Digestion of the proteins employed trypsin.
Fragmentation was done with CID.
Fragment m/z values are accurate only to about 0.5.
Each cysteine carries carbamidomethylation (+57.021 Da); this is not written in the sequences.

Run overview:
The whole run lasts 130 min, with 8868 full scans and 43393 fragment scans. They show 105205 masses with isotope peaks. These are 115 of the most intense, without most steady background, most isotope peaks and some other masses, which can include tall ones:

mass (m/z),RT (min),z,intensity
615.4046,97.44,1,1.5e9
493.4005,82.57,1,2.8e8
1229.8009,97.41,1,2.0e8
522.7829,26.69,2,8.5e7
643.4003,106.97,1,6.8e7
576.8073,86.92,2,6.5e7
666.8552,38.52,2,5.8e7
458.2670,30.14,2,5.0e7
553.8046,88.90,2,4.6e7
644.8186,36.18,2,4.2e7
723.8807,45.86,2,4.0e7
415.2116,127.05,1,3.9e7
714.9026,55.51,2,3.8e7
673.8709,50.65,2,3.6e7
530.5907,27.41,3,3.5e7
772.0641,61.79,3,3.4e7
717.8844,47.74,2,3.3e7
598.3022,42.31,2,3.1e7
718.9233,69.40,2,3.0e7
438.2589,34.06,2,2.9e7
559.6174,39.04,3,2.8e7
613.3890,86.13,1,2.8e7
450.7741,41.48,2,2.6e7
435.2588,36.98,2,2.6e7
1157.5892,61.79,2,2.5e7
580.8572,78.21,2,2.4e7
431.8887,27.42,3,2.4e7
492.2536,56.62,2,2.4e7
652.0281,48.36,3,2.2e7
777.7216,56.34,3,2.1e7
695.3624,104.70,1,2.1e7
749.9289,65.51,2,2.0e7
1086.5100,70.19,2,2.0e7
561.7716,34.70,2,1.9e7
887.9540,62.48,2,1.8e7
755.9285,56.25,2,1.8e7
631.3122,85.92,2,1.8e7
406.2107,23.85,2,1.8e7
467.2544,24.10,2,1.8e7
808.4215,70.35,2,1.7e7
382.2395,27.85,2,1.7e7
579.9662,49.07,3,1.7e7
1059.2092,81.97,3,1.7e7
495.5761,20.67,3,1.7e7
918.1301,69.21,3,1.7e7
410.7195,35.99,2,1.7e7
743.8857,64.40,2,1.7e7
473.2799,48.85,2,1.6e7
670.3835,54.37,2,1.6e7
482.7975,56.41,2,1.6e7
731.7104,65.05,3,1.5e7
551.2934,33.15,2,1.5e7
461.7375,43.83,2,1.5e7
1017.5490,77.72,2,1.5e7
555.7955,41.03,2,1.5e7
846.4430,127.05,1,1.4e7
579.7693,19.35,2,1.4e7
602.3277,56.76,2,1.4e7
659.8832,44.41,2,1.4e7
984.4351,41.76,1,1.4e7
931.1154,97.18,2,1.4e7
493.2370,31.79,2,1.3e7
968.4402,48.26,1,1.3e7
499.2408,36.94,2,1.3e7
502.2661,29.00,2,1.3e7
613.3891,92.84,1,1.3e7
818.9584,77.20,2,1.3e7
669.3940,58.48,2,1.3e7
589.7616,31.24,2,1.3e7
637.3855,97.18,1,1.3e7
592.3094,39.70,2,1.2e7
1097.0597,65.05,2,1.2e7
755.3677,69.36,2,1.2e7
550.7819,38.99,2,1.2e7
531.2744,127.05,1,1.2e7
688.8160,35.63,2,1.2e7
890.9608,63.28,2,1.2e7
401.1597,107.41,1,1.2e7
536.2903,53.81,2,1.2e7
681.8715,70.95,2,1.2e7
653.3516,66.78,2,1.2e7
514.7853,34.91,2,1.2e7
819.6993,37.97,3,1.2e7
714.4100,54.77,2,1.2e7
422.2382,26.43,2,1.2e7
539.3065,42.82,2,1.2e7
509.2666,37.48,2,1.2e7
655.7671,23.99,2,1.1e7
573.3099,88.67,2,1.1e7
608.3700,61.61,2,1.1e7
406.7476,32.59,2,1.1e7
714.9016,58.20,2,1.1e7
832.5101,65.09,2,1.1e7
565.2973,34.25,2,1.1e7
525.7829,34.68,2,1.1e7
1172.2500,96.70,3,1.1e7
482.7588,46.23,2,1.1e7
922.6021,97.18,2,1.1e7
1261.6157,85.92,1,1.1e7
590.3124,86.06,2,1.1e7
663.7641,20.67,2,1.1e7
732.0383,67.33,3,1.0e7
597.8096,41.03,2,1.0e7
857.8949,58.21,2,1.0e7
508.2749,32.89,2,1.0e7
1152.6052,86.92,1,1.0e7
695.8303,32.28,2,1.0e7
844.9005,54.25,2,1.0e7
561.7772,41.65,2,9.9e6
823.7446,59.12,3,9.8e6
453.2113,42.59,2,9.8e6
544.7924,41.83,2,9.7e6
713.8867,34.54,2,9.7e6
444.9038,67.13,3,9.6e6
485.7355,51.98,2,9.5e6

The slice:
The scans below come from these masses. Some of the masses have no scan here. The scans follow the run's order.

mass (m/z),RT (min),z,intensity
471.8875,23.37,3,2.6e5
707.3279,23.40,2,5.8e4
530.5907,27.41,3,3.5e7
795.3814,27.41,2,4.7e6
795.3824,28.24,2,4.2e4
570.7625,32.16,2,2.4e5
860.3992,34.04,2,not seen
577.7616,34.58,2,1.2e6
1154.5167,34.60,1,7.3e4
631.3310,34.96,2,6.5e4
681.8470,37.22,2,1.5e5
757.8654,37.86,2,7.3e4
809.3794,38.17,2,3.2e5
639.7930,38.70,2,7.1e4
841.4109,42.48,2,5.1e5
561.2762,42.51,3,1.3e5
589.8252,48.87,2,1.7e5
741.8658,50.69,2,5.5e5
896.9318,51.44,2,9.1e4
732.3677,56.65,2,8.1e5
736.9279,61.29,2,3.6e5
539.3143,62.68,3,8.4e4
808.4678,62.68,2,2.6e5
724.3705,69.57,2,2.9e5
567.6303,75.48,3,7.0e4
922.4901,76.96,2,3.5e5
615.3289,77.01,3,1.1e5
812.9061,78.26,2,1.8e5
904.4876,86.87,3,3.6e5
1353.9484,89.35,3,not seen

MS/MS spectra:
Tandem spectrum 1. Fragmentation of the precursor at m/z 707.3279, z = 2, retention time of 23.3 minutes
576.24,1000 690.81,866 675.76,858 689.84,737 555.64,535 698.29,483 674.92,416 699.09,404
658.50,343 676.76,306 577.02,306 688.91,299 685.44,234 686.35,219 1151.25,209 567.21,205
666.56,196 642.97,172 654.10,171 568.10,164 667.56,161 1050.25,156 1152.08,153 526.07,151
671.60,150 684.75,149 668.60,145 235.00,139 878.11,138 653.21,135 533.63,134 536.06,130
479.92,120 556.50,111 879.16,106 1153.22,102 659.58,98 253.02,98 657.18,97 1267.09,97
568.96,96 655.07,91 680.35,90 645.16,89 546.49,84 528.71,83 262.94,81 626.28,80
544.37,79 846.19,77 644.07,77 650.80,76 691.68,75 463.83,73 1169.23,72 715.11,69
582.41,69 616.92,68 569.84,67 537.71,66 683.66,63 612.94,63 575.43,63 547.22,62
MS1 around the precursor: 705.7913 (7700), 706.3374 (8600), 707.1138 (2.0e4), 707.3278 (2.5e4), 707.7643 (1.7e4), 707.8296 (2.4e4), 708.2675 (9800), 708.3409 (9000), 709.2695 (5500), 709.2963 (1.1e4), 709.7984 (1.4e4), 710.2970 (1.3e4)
Fragment assignments: [(715.11, "y7"), (878.11, "y8 +Y"), (1050.25, "y10 +GD"), (1151.25, "y11 +T"), (576.24, "y11^2+"), (262.94, "b2 +YV"), (536.06, "b5 +TGD"), (846.19, "b7 +YM(ox)"), (235.00, "a2"), (698.29, "precursor-18^2+"), (1152.08, "y11 isotope")]
Call: YVTGDYM(ox)GGHAVK
Estimated confidence: 99%

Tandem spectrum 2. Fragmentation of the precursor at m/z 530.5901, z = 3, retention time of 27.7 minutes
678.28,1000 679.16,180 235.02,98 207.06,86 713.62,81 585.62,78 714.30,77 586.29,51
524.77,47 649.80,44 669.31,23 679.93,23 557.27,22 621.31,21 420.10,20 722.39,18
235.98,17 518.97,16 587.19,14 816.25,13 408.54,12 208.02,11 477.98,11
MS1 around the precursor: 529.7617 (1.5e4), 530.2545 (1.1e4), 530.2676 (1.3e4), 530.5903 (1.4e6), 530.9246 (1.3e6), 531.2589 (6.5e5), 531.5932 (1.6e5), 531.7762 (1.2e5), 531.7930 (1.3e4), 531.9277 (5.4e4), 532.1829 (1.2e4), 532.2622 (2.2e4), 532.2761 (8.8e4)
Fragment assignments: [(557.27, "y11^2+"), (585.62, "y12^2+ +G"), (621.31, "y13^2+ +A"), (649.80, "y14^2+ +G"), (678.28, "y15^2+ +G"), (235.02, "b2 +YA"), (669.31, "y15-18^2+"), (207.06, "a2"), (713.62, "b16-18^2+ or y16^2+"), (524.77, "precursor-18^3+")]
Call: YAGGAGGADASESLHVK
Estimated confidence: 90%

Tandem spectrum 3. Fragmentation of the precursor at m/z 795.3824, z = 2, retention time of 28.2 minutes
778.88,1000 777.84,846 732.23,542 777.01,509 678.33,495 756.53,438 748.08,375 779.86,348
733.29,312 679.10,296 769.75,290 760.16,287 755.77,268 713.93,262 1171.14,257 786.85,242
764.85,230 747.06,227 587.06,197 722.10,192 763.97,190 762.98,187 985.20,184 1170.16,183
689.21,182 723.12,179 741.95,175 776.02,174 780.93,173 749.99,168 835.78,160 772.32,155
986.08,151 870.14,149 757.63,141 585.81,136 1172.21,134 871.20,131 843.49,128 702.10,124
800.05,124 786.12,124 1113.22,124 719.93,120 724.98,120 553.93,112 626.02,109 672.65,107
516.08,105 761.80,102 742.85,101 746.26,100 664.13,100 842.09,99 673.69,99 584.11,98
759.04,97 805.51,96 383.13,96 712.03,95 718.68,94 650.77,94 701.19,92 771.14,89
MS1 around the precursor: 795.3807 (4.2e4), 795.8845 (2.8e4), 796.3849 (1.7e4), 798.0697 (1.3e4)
Fragment assignments: [(383.13, "y3 +HVK"), (585.81, "y12^2+"), (678.33, "y15^2+ +GGA"), (516.08, "b7-18")]
Call: YAGGAGGADASESLHVK
Estimated confidence: 99%

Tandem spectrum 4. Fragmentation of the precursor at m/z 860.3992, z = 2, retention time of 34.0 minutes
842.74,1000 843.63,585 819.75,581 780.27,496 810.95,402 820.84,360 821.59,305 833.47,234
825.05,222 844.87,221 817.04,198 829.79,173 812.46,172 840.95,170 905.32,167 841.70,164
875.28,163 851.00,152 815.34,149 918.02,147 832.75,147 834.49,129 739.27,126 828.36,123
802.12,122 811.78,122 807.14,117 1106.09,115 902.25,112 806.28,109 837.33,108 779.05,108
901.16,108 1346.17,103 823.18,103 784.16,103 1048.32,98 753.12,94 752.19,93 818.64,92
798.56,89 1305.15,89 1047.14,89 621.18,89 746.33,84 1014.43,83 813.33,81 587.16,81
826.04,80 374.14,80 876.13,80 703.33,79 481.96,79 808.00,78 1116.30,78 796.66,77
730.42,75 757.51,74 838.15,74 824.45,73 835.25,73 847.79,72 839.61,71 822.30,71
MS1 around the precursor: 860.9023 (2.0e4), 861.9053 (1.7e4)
Fragment assignments: [(374.14, "y3 +VQK"), (587.16, "y5 +NV"), (817.04, "y7 +DD"), (918.02, "y8 +T"), (1047.14, "y9 +E"), (1305.15, "y11 +EE"), (746.33, "y13^2+ +SV"), (802.12, "b7"), (1346.17, "b12"), (901.16, "y8-17"), (784.16, "b7-18"), (851.00, "precursor-18^2+")]
Call: IDSVEEETDDNVVQK
Estimated confidence: 90%

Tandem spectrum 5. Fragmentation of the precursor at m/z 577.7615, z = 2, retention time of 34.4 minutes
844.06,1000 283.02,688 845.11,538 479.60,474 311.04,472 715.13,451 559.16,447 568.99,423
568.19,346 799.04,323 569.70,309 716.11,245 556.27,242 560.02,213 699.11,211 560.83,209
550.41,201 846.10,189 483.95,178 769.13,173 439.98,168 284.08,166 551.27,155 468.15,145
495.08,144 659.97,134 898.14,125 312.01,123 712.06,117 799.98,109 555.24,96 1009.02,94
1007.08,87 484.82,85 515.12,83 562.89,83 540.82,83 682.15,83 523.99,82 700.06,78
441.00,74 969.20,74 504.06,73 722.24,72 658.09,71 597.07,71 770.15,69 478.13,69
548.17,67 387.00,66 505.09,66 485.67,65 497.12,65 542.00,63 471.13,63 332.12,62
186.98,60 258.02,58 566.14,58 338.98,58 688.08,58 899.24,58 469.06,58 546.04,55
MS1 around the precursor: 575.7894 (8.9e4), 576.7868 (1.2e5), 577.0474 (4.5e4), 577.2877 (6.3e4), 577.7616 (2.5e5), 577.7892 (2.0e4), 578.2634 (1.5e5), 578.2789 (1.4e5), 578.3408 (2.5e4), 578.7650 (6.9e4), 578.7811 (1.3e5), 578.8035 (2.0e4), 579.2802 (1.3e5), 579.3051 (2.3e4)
Fragment assignments: [(332.12, "y3 +ANK"), (495.08, "y4 +Y"), (658.09, "y5 +Y"), (715.13, "y6 +G"), (844.06, "y7 +E"), (504.06, "y8^2+ +Y"), (311.04, "b2 +FY"), (439.98, "b3 +E"), (497.12, "b4 +G"), (659.97, "b5 +Y"), (478.13, "y4-17"), (283.02, "a2"), (568.99, "precursor-18^2+"), (716.11, "y6 isotope"), (845.11, "y7 isotope")]
Call: FYEGYYANK
Estimated confidence: 99%

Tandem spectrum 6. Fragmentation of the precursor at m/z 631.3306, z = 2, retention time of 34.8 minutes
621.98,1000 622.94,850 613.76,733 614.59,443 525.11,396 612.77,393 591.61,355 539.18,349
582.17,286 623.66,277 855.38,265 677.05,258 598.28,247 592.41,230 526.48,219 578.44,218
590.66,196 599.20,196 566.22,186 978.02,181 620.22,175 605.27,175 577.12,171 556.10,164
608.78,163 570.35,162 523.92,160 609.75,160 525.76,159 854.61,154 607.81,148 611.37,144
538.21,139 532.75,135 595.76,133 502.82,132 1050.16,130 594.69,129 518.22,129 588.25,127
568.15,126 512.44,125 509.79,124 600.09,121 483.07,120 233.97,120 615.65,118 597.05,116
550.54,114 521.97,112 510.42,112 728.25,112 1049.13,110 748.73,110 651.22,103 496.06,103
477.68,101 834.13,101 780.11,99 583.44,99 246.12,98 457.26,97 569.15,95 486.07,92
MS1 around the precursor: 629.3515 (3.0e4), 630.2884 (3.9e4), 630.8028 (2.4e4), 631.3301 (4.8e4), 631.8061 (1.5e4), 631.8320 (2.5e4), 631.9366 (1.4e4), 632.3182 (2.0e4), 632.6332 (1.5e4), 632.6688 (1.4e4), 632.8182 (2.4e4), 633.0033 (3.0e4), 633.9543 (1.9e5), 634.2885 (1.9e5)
Fragment assignments: [(246.12, "y2 +AR"), (651.22, "y5 +EFE"), (525.11, "y9^2+"), (611.37, "b6"), (621.98, "precursor-18^2+")]
Call: LVAAQQEFEAR
Estimated confidence: 90%

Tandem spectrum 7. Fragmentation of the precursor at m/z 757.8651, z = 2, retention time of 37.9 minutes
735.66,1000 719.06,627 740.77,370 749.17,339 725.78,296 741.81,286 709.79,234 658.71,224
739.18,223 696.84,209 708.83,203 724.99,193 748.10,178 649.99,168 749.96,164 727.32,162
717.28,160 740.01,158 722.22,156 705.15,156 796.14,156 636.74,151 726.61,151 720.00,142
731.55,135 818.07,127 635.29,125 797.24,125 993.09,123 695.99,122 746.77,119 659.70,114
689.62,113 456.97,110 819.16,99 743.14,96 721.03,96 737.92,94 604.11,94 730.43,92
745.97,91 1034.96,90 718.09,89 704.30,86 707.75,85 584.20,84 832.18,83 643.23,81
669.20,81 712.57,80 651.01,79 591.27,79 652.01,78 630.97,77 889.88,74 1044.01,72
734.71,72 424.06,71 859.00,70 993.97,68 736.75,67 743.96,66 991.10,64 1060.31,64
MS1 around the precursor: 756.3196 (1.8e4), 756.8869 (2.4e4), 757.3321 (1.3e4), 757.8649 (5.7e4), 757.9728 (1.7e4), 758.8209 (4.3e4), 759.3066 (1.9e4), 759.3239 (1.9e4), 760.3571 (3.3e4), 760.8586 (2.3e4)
Fragment assignments: [(604.11, "y4"), (719.06, "y5 +D"), (1060.31, "y8 +EIV"), (584.20, "b5"), (749.17, "precursor-18^2+"), (720.00, "y5 isotope")]
Call: VVQQEIVDM(ox)YM(ox)K
Estimated confidence: 99%

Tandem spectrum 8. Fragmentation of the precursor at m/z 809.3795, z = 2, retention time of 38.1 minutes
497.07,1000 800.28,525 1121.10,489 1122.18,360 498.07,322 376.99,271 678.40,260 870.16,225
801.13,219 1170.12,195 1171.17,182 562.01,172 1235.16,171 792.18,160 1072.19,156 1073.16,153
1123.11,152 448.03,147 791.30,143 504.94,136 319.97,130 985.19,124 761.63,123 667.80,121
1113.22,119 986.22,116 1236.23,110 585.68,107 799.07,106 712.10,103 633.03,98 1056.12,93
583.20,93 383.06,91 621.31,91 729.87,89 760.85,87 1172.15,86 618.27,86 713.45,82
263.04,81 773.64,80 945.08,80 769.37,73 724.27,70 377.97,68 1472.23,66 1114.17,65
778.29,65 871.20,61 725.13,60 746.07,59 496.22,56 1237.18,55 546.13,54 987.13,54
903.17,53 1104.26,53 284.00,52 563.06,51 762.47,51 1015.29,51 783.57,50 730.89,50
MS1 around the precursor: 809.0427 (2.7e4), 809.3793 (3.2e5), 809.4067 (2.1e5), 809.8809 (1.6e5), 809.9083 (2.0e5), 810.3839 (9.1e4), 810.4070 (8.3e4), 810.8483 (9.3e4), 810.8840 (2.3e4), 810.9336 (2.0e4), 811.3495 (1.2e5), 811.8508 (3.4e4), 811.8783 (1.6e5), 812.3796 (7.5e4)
Compared with scan 3, this peptide measures about 27.99 Da heavier. The peaks in common include scan 3's y3, y12^2+ and y15^2+.
Fragment assignments: [(383.06, "y3 +HVK"), (496.22, "y4 +L"), (583.20, "y5 +S"), (712.10, "y6 +E"), (799.07, "y7 +S"), (870.16, "y8 +A"), (985.19, "y9 +D"), (1056.12, "y10 +A"), (1113.22, "y11 +G"), (1170.12, "y12 +G"), (585.68, "y12^2+"), (621.31, "y13^2+ +A"), (678.40, "y15^2+ +GG"), (263.04, "b2 +(fo)-YA"), (319.97, "b3 +G"), (376.99, "b4 +G"), (448.03, "b5 +A"), (504.94, "b6 +G"), (562.01, "b7 +G"), (633.03, "b8 +A"), (1235.16, "b14"), (1104.26, "b13-18"), (800.28, "precursor-18^2+"), (377.97, "b4 isotope"), (563.06, "b7 isotope"), (871.20, "y8 isotope"), (1114.17, "y11 isotope"), (1171.17, "y12 isotope"), (1236.23, "b14 isotope")]
Call: (fo)-YAGGAGGADASESLHVK
Estimated confidence: 90%

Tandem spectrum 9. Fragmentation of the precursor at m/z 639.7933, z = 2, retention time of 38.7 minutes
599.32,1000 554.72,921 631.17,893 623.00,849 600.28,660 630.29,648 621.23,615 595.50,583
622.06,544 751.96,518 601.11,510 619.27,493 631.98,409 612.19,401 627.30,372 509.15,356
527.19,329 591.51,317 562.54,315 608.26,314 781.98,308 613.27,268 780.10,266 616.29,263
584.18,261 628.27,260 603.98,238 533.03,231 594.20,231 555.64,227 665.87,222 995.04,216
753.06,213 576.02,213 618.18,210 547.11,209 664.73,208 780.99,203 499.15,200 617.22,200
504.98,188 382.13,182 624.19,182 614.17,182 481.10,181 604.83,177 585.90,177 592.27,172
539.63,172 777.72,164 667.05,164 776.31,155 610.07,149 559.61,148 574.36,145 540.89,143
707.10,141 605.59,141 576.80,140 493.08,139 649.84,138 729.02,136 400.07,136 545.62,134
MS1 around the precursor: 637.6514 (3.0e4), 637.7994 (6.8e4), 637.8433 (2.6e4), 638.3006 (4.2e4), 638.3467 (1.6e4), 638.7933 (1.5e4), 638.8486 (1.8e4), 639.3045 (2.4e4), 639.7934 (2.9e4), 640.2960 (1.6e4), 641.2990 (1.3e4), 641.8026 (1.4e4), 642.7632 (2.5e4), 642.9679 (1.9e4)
Fragment assignments: [(554.72, "y10^2+"), (527.19, "b6"), (631.17, "precursor-18^2+")]
Call: AVLGSVSDYCAH
Estimated confidence: 98%

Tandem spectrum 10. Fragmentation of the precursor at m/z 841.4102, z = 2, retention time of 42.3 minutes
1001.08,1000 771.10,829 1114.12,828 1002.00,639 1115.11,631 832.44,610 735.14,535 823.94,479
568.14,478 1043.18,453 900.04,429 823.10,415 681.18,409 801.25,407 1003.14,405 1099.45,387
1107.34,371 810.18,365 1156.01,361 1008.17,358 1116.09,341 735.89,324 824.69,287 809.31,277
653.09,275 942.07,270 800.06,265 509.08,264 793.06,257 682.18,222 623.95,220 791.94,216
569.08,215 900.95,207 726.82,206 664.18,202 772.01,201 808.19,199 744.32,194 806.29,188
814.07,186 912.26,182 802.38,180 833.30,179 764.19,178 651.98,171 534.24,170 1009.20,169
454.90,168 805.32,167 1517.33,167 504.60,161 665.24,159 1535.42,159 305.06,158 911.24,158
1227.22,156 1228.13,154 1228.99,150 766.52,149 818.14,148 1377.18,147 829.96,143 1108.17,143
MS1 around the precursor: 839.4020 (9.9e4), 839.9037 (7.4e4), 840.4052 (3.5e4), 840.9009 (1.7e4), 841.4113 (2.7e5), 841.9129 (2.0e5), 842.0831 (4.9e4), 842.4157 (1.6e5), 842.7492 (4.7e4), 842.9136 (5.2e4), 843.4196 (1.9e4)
Fragment assignments: [(305.06, "y3 +SAK"), (509.08, "y5 +GM(ox)"), (623.95, "y6 +D"), (771.10, "y7 +M(ox)"), (900.04, "y8 +E"), (1001.08, "y9 +T"), (1114.12, "y10 +L"), (1227.22, "y11 +L"), (735.14, "y13^2+ +NQ"), (791.94, "y14^2+ +L"), (454.90, "b4"), (568.14, "b5 +L"), (681.18, "b6 +L"), (911.24, "b8 +TE"), (1535.42, "b14"), (664.18, "b6-17"), (764.19, "b7-18"), (1517.33, "b14-18"), (653.09, "a6"), (832.44, "precursor-18^2+"), (569.08, "b5 isotope"), (682.18, "b6 isotope"), (772.01, "y7 isotope"), (900.95, "y8 isotope"), (1002.00, "y9 isotope"), (1115.11, "y10 isotope")]
Call: VLNQLLTEM(ox)DGM(ox)SAK
Estimated confidence: 99%

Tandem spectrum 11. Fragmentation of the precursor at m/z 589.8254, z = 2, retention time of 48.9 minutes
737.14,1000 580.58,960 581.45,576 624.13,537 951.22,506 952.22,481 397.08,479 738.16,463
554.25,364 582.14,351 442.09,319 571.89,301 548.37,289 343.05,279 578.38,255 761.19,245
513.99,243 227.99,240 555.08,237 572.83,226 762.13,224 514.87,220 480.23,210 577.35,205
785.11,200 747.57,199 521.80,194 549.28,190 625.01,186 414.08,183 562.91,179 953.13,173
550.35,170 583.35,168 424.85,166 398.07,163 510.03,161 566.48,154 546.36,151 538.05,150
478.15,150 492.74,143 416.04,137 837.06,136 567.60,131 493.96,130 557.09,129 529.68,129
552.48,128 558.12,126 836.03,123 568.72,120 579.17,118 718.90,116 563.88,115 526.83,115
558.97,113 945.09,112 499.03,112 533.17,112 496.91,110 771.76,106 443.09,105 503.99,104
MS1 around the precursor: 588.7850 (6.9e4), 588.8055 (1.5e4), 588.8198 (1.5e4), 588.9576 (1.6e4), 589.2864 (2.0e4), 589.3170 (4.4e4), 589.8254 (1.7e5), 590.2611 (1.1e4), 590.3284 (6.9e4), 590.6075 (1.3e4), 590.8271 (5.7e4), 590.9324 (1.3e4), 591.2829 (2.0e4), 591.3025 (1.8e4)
Fragment assignments: [(397.08, "y3 +YSK"), (510.03, "y4 +I"), (624.13, "y5 +N"), (737.14, "y6 +L"), (951.22, "y8 +DV"), (533.17, "y9^2+ +N"), (227.99, "b2 +LN"), (343.05, "b3 +D"), (442.09, "b4 +V"), (414.08, "a4"), (580.58, "precursor-18^2+"), (398.07, "y3 isotope"), (443.09, "b4 isotope"), (625.01, "y5 isotope"), (738.16, "y6 isotope")]
Call: LNDVLNIYSK
Estimated confidence: 99%

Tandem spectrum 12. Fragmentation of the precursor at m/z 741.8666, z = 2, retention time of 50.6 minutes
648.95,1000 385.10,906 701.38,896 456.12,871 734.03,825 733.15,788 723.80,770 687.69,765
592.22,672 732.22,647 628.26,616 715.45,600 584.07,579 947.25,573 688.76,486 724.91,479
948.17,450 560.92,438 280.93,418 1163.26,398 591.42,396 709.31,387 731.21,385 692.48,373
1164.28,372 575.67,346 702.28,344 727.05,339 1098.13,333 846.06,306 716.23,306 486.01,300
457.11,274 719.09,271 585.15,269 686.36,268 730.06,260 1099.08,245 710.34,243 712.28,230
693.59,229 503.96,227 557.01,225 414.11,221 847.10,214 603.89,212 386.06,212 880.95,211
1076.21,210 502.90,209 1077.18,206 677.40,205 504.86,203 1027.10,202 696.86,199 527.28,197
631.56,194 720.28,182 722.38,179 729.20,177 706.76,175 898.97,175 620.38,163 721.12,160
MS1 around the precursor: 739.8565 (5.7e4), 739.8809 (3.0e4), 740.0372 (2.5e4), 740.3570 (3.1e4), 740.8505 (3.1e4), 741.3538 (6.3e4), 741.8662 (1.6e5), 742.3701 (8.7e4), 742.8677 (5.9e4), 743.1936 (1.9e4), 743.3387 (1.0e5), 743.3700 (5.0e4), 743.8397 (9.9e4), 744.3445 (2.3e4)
Fragment assignments: [(385.10, "y3 +PLR"), (456.12, "y4 +A"), (527.28, "y5 +A"), (584.07, "y6 +G"), (731.21, "y7 +F"), (846.06, "y8 +D"), (947.25, "y9 +T"), (1076.21, "y10 +E"), (1163.26, "y11 +S"), (631.56, "y12^2+ +V"), (1027.10, "b10"), (386.06, "y3 isotope"), (457.11, "y4 isotope"), (585.15, "y6 isotope"), (847.10, "y8 isotope")]
Call: YGVSETDFGAAPLR
Estimated confidence: 99%

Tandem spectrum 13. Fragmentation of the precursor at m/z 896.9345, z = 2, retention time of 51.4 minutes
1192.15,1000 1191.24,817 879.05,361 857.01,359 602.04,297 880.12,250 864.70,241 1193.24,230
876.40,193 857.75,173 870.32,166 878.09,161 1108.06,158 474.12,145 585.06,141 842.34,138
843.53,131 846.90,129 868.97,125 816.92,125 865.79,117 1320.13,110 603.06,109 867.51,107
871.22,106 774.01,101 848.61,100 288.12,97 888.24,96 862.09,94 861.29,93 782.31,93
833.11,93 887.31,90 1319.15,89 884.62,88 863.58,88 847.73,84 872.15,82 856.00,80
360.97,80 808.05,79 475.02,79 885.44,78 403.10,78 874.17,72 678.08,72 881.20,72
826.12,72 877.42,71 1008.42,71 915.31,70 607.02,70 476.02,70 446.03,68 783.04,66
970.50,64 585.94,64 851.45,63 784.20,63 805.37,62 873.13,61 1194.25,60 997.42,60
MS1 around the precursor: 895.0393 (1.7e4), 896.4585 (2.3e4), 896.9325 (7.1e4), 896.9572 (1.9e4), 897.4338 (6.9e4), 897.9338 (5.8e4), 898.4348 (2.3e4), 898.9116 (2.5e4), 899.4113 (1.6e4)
Fragment assignments: [(288.12, "y2 +IR"), (403.10, "y3 +D"), (607.02, "y5 +GF"), (678.08, "y6 +A"), (878.09, "y8 +AE"), (1191.24, "y11 +PSE"), (1319.15, "y12 +Q"), (360.97, "b3 +VM(ox)N"), (474.12, "b4 +L"), (602.04, "b5 +Q"), (915.31, "b8 +PSE"), (585.06, "b5-17"), (446.03, "a4"), (585.94, "b5-17 isotope"), (603.06, "b5 isotope")]
Call: VM(ox)NLQPSEAEAGFDIR
Estimated confidence: 99%

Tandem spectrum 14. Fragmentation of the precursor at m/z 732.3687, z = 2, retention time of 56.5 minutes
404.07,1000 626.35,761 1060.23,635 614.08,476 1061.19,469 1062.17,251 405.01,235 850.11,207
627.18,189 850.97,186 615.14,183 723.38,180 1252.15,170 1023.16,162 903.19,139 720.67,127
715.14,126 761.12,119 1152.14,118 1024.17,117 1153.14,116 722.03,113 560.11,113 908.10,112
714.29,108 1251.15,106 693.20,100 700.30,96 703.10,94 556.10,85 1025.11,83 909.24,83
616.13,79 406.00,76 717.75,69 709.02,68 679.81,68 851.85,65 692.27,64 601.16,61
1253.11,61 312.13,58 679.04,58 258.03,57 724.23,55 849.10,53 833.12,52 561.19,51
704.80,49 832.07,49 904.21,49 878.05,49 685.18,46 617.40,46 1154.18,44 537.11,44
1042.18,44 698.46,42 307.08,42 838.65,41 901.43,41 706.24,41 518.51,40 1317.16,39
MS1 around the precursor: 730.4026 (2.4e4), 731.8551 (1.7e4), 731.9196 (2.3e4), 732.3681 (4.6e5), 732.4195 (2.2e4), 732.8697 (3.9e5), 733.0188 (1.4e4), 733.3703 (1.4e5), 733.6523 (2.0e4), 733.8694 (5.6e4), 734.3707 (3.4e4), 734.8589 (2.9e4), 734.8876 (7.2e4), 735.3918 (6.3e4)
Fragment assignments: [(404.07, "y3 +PCK"), (614.08, "y5 +PL"), (761.12, "y6 +M(ox)"), (908.10, "y7 +F"), (1023.16, "y8 +D"), (1152.14, "y9 +E"), (626.35, "y10^2+ +V"), (556.10, "b5"), (703.10, "b6 +F"), (850.11, "b7 +M(ox)"), (1060.23, "b9 +PL"), (685.18, "b6-18"), (832.07, "b7-18"), (833.12, "b7-17"), (1042.18, "b9-18"), (723.38, "precursor-18^2+"), (405.01, "y3 isotope"), (615.14, "y5 isotope"), (909.24, "y7 isotope"), (1024.17, "y8 isotope"), (1061.19, "b9 isotope")]
Call: LVVEDFM(ox)PLPCK
Estimated confidence: 99%

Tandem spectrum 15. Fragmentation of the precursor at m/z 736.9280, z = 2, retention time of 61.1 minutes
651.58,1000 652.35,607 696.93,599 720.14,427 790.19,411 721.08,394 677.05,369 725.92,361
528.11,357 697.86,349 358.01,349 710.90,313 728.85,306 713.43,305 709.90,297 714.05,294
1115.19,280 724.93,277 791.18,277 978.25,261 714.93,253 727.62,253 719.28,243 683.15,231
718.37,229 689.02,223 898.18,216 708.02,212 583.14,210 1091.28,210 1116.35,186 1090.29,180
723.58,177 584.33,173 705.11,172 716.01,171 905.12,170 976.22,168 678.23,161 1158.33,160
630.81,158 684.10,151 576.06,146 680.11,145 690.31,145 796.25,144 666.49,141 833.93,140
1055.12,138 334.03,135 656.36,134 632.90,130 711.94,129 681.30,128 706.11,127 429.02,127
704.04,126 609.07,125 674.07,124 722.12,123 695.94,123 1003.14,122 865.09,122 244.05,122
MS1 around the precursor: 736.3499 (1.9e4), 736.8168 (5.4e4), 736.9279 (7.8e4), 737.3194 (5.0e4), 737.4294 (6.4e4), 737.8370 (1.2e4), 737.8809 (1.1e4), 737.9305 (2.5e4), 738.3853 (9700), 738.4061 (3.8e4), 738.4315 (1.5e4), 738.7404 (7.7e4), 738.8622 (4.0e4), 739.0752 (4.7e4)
Fragment assignments: [(244.05, "y2 +PK"), (358.01, "y3 +N"), (429.02, "y4 +A"), (576.06, "y5 +F"), (677.05, "y6 +T"), (790.19, "y7 +I"), (1090.29, "y10 +SNV"), (630.81, "y12^2+ +AV"), (683.15, "b7"), (796.25, "b8 +I"), (727.62, "precursor-18^2+"), (678.23, "y6 isotope")]
Call: LVAVSNVITFANPK
Estimated confidence: 99%

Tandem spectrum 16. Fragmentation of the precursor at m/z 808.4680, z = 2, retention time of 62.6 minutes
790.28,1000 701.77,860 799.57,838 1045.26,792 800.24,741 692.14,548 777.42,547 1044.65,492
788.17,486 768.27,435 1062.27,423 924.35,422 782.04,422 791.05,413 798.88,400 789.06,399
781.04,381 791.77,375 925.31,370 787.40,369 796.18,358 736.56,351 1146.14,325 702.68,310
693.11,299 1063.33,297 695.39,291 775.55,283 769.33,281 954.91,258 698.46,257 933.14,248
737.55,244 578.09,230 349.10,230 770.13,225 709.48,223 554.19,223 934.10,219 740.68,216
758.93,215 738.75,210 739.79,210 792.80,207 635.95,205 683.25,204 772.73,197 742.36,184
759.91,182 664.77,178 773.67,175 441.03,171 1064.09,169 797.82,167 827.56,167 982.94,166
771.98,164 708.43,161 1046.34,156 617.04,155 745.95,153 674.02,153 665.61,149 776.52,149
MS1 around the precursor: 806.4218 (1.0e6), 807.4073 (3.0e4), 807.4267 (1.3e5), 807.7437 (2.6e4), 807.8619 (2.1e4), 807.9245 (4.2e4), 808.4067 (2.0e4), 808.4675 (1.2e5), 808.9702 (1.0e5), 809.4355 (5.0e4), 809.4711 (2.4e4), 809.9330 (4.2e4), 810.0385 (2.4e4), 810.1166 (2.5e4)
Fragment assignments: [(349.10, "y3 +TTK"), (578.09, "y5 +TQ"), (692.14, "y6 +N"), (933.14, "y8 +QI"), (1062.27, "y9 +E"), (695.39, "y12^2+ +TLL"), (441.03, "b4"), (554.19, "b5 +L"), (683.25, "b6 +E"), (924.35, "b8 +QI"), (799.57, "precursor-18^2+"), (693.11, "y6 isotope"), (1063.33, "y9 isotope")]
Call: LITLLEQINTQTTK
Estimated confidence: 99%

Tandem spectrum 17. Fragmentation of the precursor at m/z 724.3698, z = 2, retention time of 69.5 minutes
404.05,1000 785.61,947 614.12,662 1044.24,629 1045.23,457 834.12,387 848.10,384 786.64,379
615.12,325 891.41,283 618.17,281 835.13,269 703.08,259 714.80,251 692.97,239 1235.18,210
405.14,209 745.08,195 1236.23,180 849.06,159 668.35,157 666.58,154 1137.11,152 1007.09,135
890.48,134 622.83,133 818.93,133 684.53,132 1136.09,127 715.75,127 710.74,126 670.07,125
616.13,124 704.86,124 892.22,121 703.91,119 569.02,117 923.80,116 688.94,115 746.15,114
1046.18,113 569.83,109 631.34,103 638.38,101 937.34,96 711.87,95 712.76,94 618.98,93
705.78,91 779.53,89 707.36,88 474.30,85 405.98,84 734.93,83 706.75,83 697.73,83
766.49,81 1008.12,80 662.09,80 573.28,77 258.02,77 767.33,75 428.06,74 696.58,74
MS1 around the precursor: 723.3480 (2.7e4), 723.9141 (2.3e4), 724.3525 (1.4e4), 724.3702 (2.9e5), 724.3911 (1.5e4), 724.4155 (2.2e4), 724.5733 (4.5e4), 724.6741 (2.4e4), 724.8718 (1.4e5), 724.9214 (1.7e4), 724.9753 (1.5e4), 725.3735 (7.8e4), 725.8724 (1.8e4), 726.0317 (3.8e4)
Against scan 14, this peptide measures about 16.00 Da lighter. Recurring here: that scan's b6, y3 and y5. Shifted by that mass: that scan's b7 to 834.12, b9 to 1044.24, y6 to 745.08, y7 to 892.22, y8 to 1007.09.
Fragment assignments: [(404.05, "y3 +PCK"), (614.12, "y5 +PL"), (745.08, "y6 +M"), (892.22, "y7 +F"), (1007.09, "y8 +D"), (1235.18, "y10 +VE"), (618.17, "y10^2+"), (703.08, "b6"), (834.12, "b7 +M"), (1044.24, "b9 +PL"), (405.14, "y3 isotope"), (615.12, "y5 isotope"), (703.91, "b6 isotope"), (746.15, "y6 isotope"), (835.13, "b7 isotope"), (1008.12, "y8 isotope"), (1045.23, "b9 isotope"), (1236.23, "y10 isotope")]
Call: LVVEDFMPLPCK
Estimated confidence: 99%

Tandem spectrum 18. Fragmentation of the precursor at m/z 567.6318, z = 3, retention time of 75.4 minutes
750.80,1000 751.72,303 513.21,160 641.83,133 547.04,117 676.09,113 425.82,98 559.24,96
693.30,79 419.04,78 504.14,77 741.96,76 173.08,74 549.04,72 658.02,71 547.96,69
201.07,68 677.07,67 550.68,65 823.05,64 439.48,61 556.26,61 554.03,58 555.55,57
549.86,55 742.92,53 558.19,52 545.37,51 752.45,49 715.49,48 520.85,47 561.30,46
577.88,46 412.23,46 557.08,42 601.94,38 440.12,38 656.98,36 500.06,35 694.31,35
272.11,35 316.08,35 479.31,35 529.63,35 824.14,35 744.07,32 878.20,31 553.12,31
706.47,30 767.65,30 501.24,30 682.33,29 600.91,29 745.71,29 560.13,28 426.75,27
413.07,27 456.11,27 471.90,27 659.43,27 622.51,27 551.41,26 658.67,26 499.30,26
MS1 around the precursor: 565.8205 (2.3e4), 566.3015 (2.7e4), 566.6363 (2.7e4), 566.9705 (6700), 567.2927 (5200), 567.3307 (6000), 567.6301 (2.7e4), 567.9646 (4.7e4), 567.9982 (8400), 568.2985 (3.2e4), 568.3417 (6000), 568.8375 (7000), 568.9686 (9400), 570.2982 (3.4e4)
Fragment assignments: [(272.11, "y2 +PR"), (419.04, "y3 +F"), (547.04, "y4 +Q"), (676.09, "y5 +E"), (750.80, "y12^2+"), (316.08, "b3 +SLD"), (500.06, "b5 +AL"), (878.20, "b8 +HQL"), (513.21, "b9^2+ +F"), (641.83, "b11^2+ +EQ")]
Call: SLDALHQLFEQFPR
Estimated confidence: 99%

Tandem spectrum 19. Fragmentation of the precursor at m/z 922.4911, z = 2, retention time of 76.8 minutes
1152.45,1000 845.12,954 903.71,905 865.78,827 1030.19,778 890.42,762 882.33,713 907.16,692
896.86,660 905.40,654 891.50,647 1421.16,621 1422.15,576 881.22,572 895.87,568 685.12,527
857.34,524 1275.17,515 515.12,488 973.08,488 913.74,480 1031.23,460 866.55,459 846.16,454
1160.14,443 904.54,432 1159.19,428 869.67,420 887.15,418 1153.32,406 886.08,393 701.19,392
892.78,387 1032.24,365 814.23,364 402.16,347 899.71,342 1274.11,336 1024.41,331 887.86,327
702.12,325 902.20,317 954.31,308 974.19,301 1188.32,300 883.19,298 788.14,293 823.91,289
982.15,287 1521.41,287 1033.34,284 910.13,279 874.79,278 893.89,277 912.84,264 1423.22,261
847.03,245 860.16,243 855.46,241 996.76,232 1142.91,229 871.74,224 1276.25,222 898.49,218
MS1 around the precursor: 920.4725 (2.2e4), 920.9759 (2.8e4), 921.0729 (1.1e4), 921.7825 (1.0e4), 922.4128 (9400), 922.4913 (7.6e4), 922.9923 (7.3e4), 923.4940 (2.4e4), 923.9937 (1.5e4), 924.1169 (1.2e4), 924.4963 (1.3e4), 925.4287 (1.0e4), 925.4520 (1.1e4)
Fragment assignments: [(402.16, "y3 +LNR"), (515.12, "y4 +I"), (701.19, "y5 +W"), (788.14, "y6 +S"), (845.12, "y7 +G"), (973.08, "y8 +Q"), (1030.19, "y9 +G"), (1159.19, "y10 +E"), (865.78, "y15^2+"), (685.12, "b6"), (814.23, "b7 +E"), (982.15, "b9-17"), (846.16, "y7 isotope"), (974.19, "y8 isotope"), (1031.23, "y9 isotope")]
Call: IPLVFDEGQGSWILNR
Estimated confidence: 99%

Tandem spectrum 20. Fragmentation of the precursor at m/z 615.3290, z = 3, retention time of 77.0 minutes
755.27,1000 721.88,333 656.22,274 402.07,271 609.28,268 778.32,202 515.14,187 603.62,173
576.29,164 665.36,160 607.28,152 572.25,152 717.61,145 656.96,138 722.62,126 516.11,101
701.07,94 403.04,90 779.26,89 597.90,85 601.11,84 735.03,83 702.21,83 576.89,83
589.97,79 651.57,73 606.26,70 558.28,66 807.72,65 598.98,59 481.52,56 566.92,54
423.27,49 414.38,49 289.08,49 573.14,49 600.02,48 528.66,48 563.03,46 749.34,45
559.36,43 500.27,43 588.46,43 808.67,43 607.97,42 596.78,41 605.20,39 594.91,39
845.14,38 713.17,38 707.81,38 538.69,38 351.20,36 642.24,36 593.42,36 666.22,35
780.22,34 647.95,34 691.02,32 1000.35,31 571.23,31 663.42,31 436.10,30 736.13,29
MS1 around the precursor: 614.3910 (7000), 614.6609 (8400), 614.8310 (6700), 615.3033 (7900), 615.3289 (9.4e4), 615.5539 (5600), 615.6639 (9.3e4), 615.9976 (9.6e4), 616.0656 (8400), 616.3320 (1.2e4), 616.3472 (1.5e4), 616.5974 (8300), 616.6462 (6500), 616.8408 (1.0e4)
Same neutral mass as scan 19, in a different charge state and at about the same time. Shared peaks include scan 19's y3, y4 and y5.
Fragment assignments: [(289.08, "y2 +NR"), (402.07, "y3 +L"), (515.14, "y4 +I"), (701.07, "y5 +W"), (572.25, "b11^2+"), (665.36, "b12^2+ +W"), (721.88, "b13^2+ +I"), (778.32, "b14^2+ +L"), (656.22, "b12-18^2+"), (609.28, "precursor-18^3+"), (403.04, "y3 isotope")]
Call: IPLVFDEGQGSWILNR
Estimated confidence: 90%

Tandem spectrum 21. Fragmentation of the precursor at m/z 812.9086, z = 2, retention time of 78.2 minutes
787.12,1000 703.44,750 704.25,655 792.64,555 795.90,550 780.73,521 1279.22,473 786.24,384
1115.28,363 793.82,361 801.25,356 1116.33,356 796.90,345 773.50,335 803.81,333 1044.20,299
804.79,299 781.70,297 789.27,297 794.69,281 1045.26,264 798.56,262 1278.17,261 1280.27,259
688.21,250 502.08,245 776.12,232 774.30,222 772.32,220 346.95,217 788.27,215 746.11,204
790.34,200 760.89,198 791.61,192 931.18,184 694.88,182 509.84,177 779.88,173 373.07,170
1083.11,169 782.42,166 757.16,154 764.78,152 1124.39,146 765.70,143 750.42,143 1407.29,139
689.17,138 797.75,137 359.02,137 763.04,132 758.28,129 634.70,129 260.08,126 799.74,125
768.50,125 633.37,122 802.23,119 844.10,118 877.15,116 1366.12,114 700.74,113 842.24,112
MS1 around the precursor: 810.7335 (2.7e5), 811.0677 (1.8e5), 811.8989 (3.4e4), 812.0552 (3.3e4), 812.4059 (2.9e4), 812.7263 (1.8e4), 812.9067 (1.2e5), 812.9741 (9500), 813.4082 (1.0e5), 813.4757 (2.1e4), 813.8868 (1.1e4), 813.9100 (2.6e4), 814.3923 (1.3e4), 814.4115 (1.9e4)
Fragment assignments: [(260.08, "y2 +LK"), (373.07, "y3 +L"), (502.08, "y4 +E"), (688.21, "y5 +W"), (801.25, "y6 +L"), (1044.20, "y8 +NE"), (1115.28, "y9 +A"), (346.95, "b3 +M(ox)AQ"), (509.84, "b4 +Y"), (694.88, "b6 or y11-18^2+"), (803.81, "precursor-18^2+"), (689.17, "y5 isotope"), (802.23, "y6 isotope")]
Call: M(ox)AQYANELWELLK
Estimated confidence: 99%

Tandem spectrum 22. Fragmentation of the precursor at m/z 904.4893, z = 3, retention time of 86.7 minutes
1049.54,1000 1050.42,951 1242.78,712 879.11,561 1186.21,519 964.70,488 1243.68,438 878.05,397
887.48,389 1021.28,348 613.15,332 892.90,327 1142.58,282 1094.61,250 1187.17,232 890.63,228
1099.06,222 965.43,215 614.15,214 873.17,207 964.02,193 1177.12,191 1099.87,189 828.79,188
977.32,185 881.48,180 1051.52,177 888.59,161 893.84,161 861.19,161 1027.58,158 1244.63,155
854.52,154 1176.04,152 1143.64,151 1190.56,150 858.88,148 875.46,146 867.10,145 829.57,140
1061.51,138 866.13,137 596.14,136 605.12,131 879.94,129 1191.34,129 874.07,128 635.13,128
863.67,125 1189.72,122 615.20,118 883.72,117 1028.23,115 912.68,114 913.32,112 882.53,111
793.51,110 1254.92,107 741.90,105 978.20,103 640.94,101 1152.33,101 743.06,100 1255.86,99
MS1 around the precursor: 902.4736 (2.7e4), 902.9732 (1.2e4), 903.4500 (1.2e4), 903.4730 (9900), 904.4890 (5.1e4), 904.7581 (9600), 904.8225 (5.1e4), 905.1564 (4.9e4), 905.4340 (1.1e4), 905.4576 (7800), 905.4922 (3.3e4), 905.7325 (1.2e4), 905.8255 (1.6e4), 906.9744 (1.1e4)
Fragment assignments: [(605.12, "y6"), (964.70, "y17^2+"), (1021.28, "y18^2+ +I"), (1049.54, "y19^2+ +G"), (1099.06, "y20^2+ +V"), (1142.58, "y21^2+ +S"), (1186.21, "y22^2+ +S"), (1242.78, "y23^2+ +L"), (913.32, "b9"), (596.14, "b6-18")]
Call: NILSSVGIEPDEDRLELLLSQVSGK
Estimated confidence: 99%

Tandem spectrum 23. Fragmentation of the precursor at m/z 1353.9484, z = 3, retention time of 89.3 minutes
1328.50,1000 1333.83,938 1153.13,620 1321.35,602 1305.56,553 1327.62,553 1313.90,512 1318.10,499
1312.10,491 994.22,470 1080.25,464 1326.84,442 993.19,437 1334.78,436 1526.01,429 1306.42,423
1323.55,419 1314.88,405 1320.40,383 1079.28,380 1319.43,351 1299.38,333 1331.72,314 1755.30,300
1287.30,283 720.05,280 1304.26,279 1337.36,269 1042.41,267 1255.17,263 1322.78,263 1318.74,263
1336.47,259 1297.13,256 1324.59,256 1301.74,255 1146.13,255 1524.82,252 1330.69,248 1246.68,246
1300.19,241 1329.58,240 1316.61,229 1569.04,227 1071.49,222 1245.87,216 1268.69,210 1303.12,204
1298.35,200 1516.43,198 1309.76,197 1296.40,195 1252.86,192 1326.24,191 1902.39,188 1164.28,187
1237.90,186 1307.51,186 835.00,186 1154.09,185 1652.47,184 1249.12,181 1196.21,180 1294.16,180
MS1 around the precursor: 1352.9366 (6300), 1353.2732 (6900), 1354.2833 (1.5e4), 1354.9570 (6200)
Fragment assignments: no assignments
Call: none found

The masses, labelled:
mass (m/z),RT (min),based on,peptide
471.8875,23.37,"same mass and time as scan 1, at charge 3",YVTGDYM(ox)GGHAVK
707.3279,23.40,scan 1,YVTGDYM(ox)GGHAVK
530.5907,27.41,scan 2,YAGGAGGADASESLHVK
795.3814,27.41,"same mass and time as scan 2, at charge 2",YAGGAGGADASESLHVK
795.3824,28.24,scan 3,YAGGAGGADASESLHVK
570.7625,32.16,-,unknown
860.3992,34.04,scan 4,IDSVEEETDDNVVQK
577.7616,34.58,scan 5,FYEGYYANK
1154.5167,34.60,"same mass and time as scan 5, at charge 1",FYEGYYANK
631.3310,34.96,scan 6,LVAAQQEFEAR
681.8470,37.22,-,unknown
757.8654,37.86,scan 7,VVQQEIVDM(ox)YM(ox)K
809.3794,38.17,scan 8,(fo)-YAGGAGGADASESLHVK
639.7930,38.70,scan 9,AVLGSVSDYCAH
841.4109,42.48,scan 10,VLNQLLTEM(ox)DGM(ox)SAK
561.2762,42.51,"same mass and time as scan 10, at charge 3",VLNQLLTEM(ox)DGM(ox)SAK
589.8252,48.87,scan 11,LNDVLNIYSK
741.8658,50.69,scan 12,YGVSETDFGAAPLR
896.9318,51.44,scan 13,VM(ox)NLQPSEAEAGFDIR
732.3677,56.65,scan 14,LVVEDFM(ox)PLPCK
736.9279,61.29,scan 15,LVAVSNVITFANPK
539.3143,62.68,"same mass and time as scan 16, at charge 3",LITLLEQINTQTTK
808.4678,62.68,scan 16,LITLLEQINTQTTK
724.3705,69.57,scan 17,LVVEDFMPLPCK
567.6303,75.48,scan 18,SLDALHQLFEQFPR
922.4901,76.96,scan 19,IPLVFDEGQGSWILNR
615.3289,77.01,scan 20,IPLVFDEGQGSWILNR
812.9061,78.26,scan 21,M(ox)AQYANELWELLK
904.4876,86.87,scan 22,NILSSVGIEPDEDRLELLLSQVSGK
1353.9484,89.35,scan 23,unknown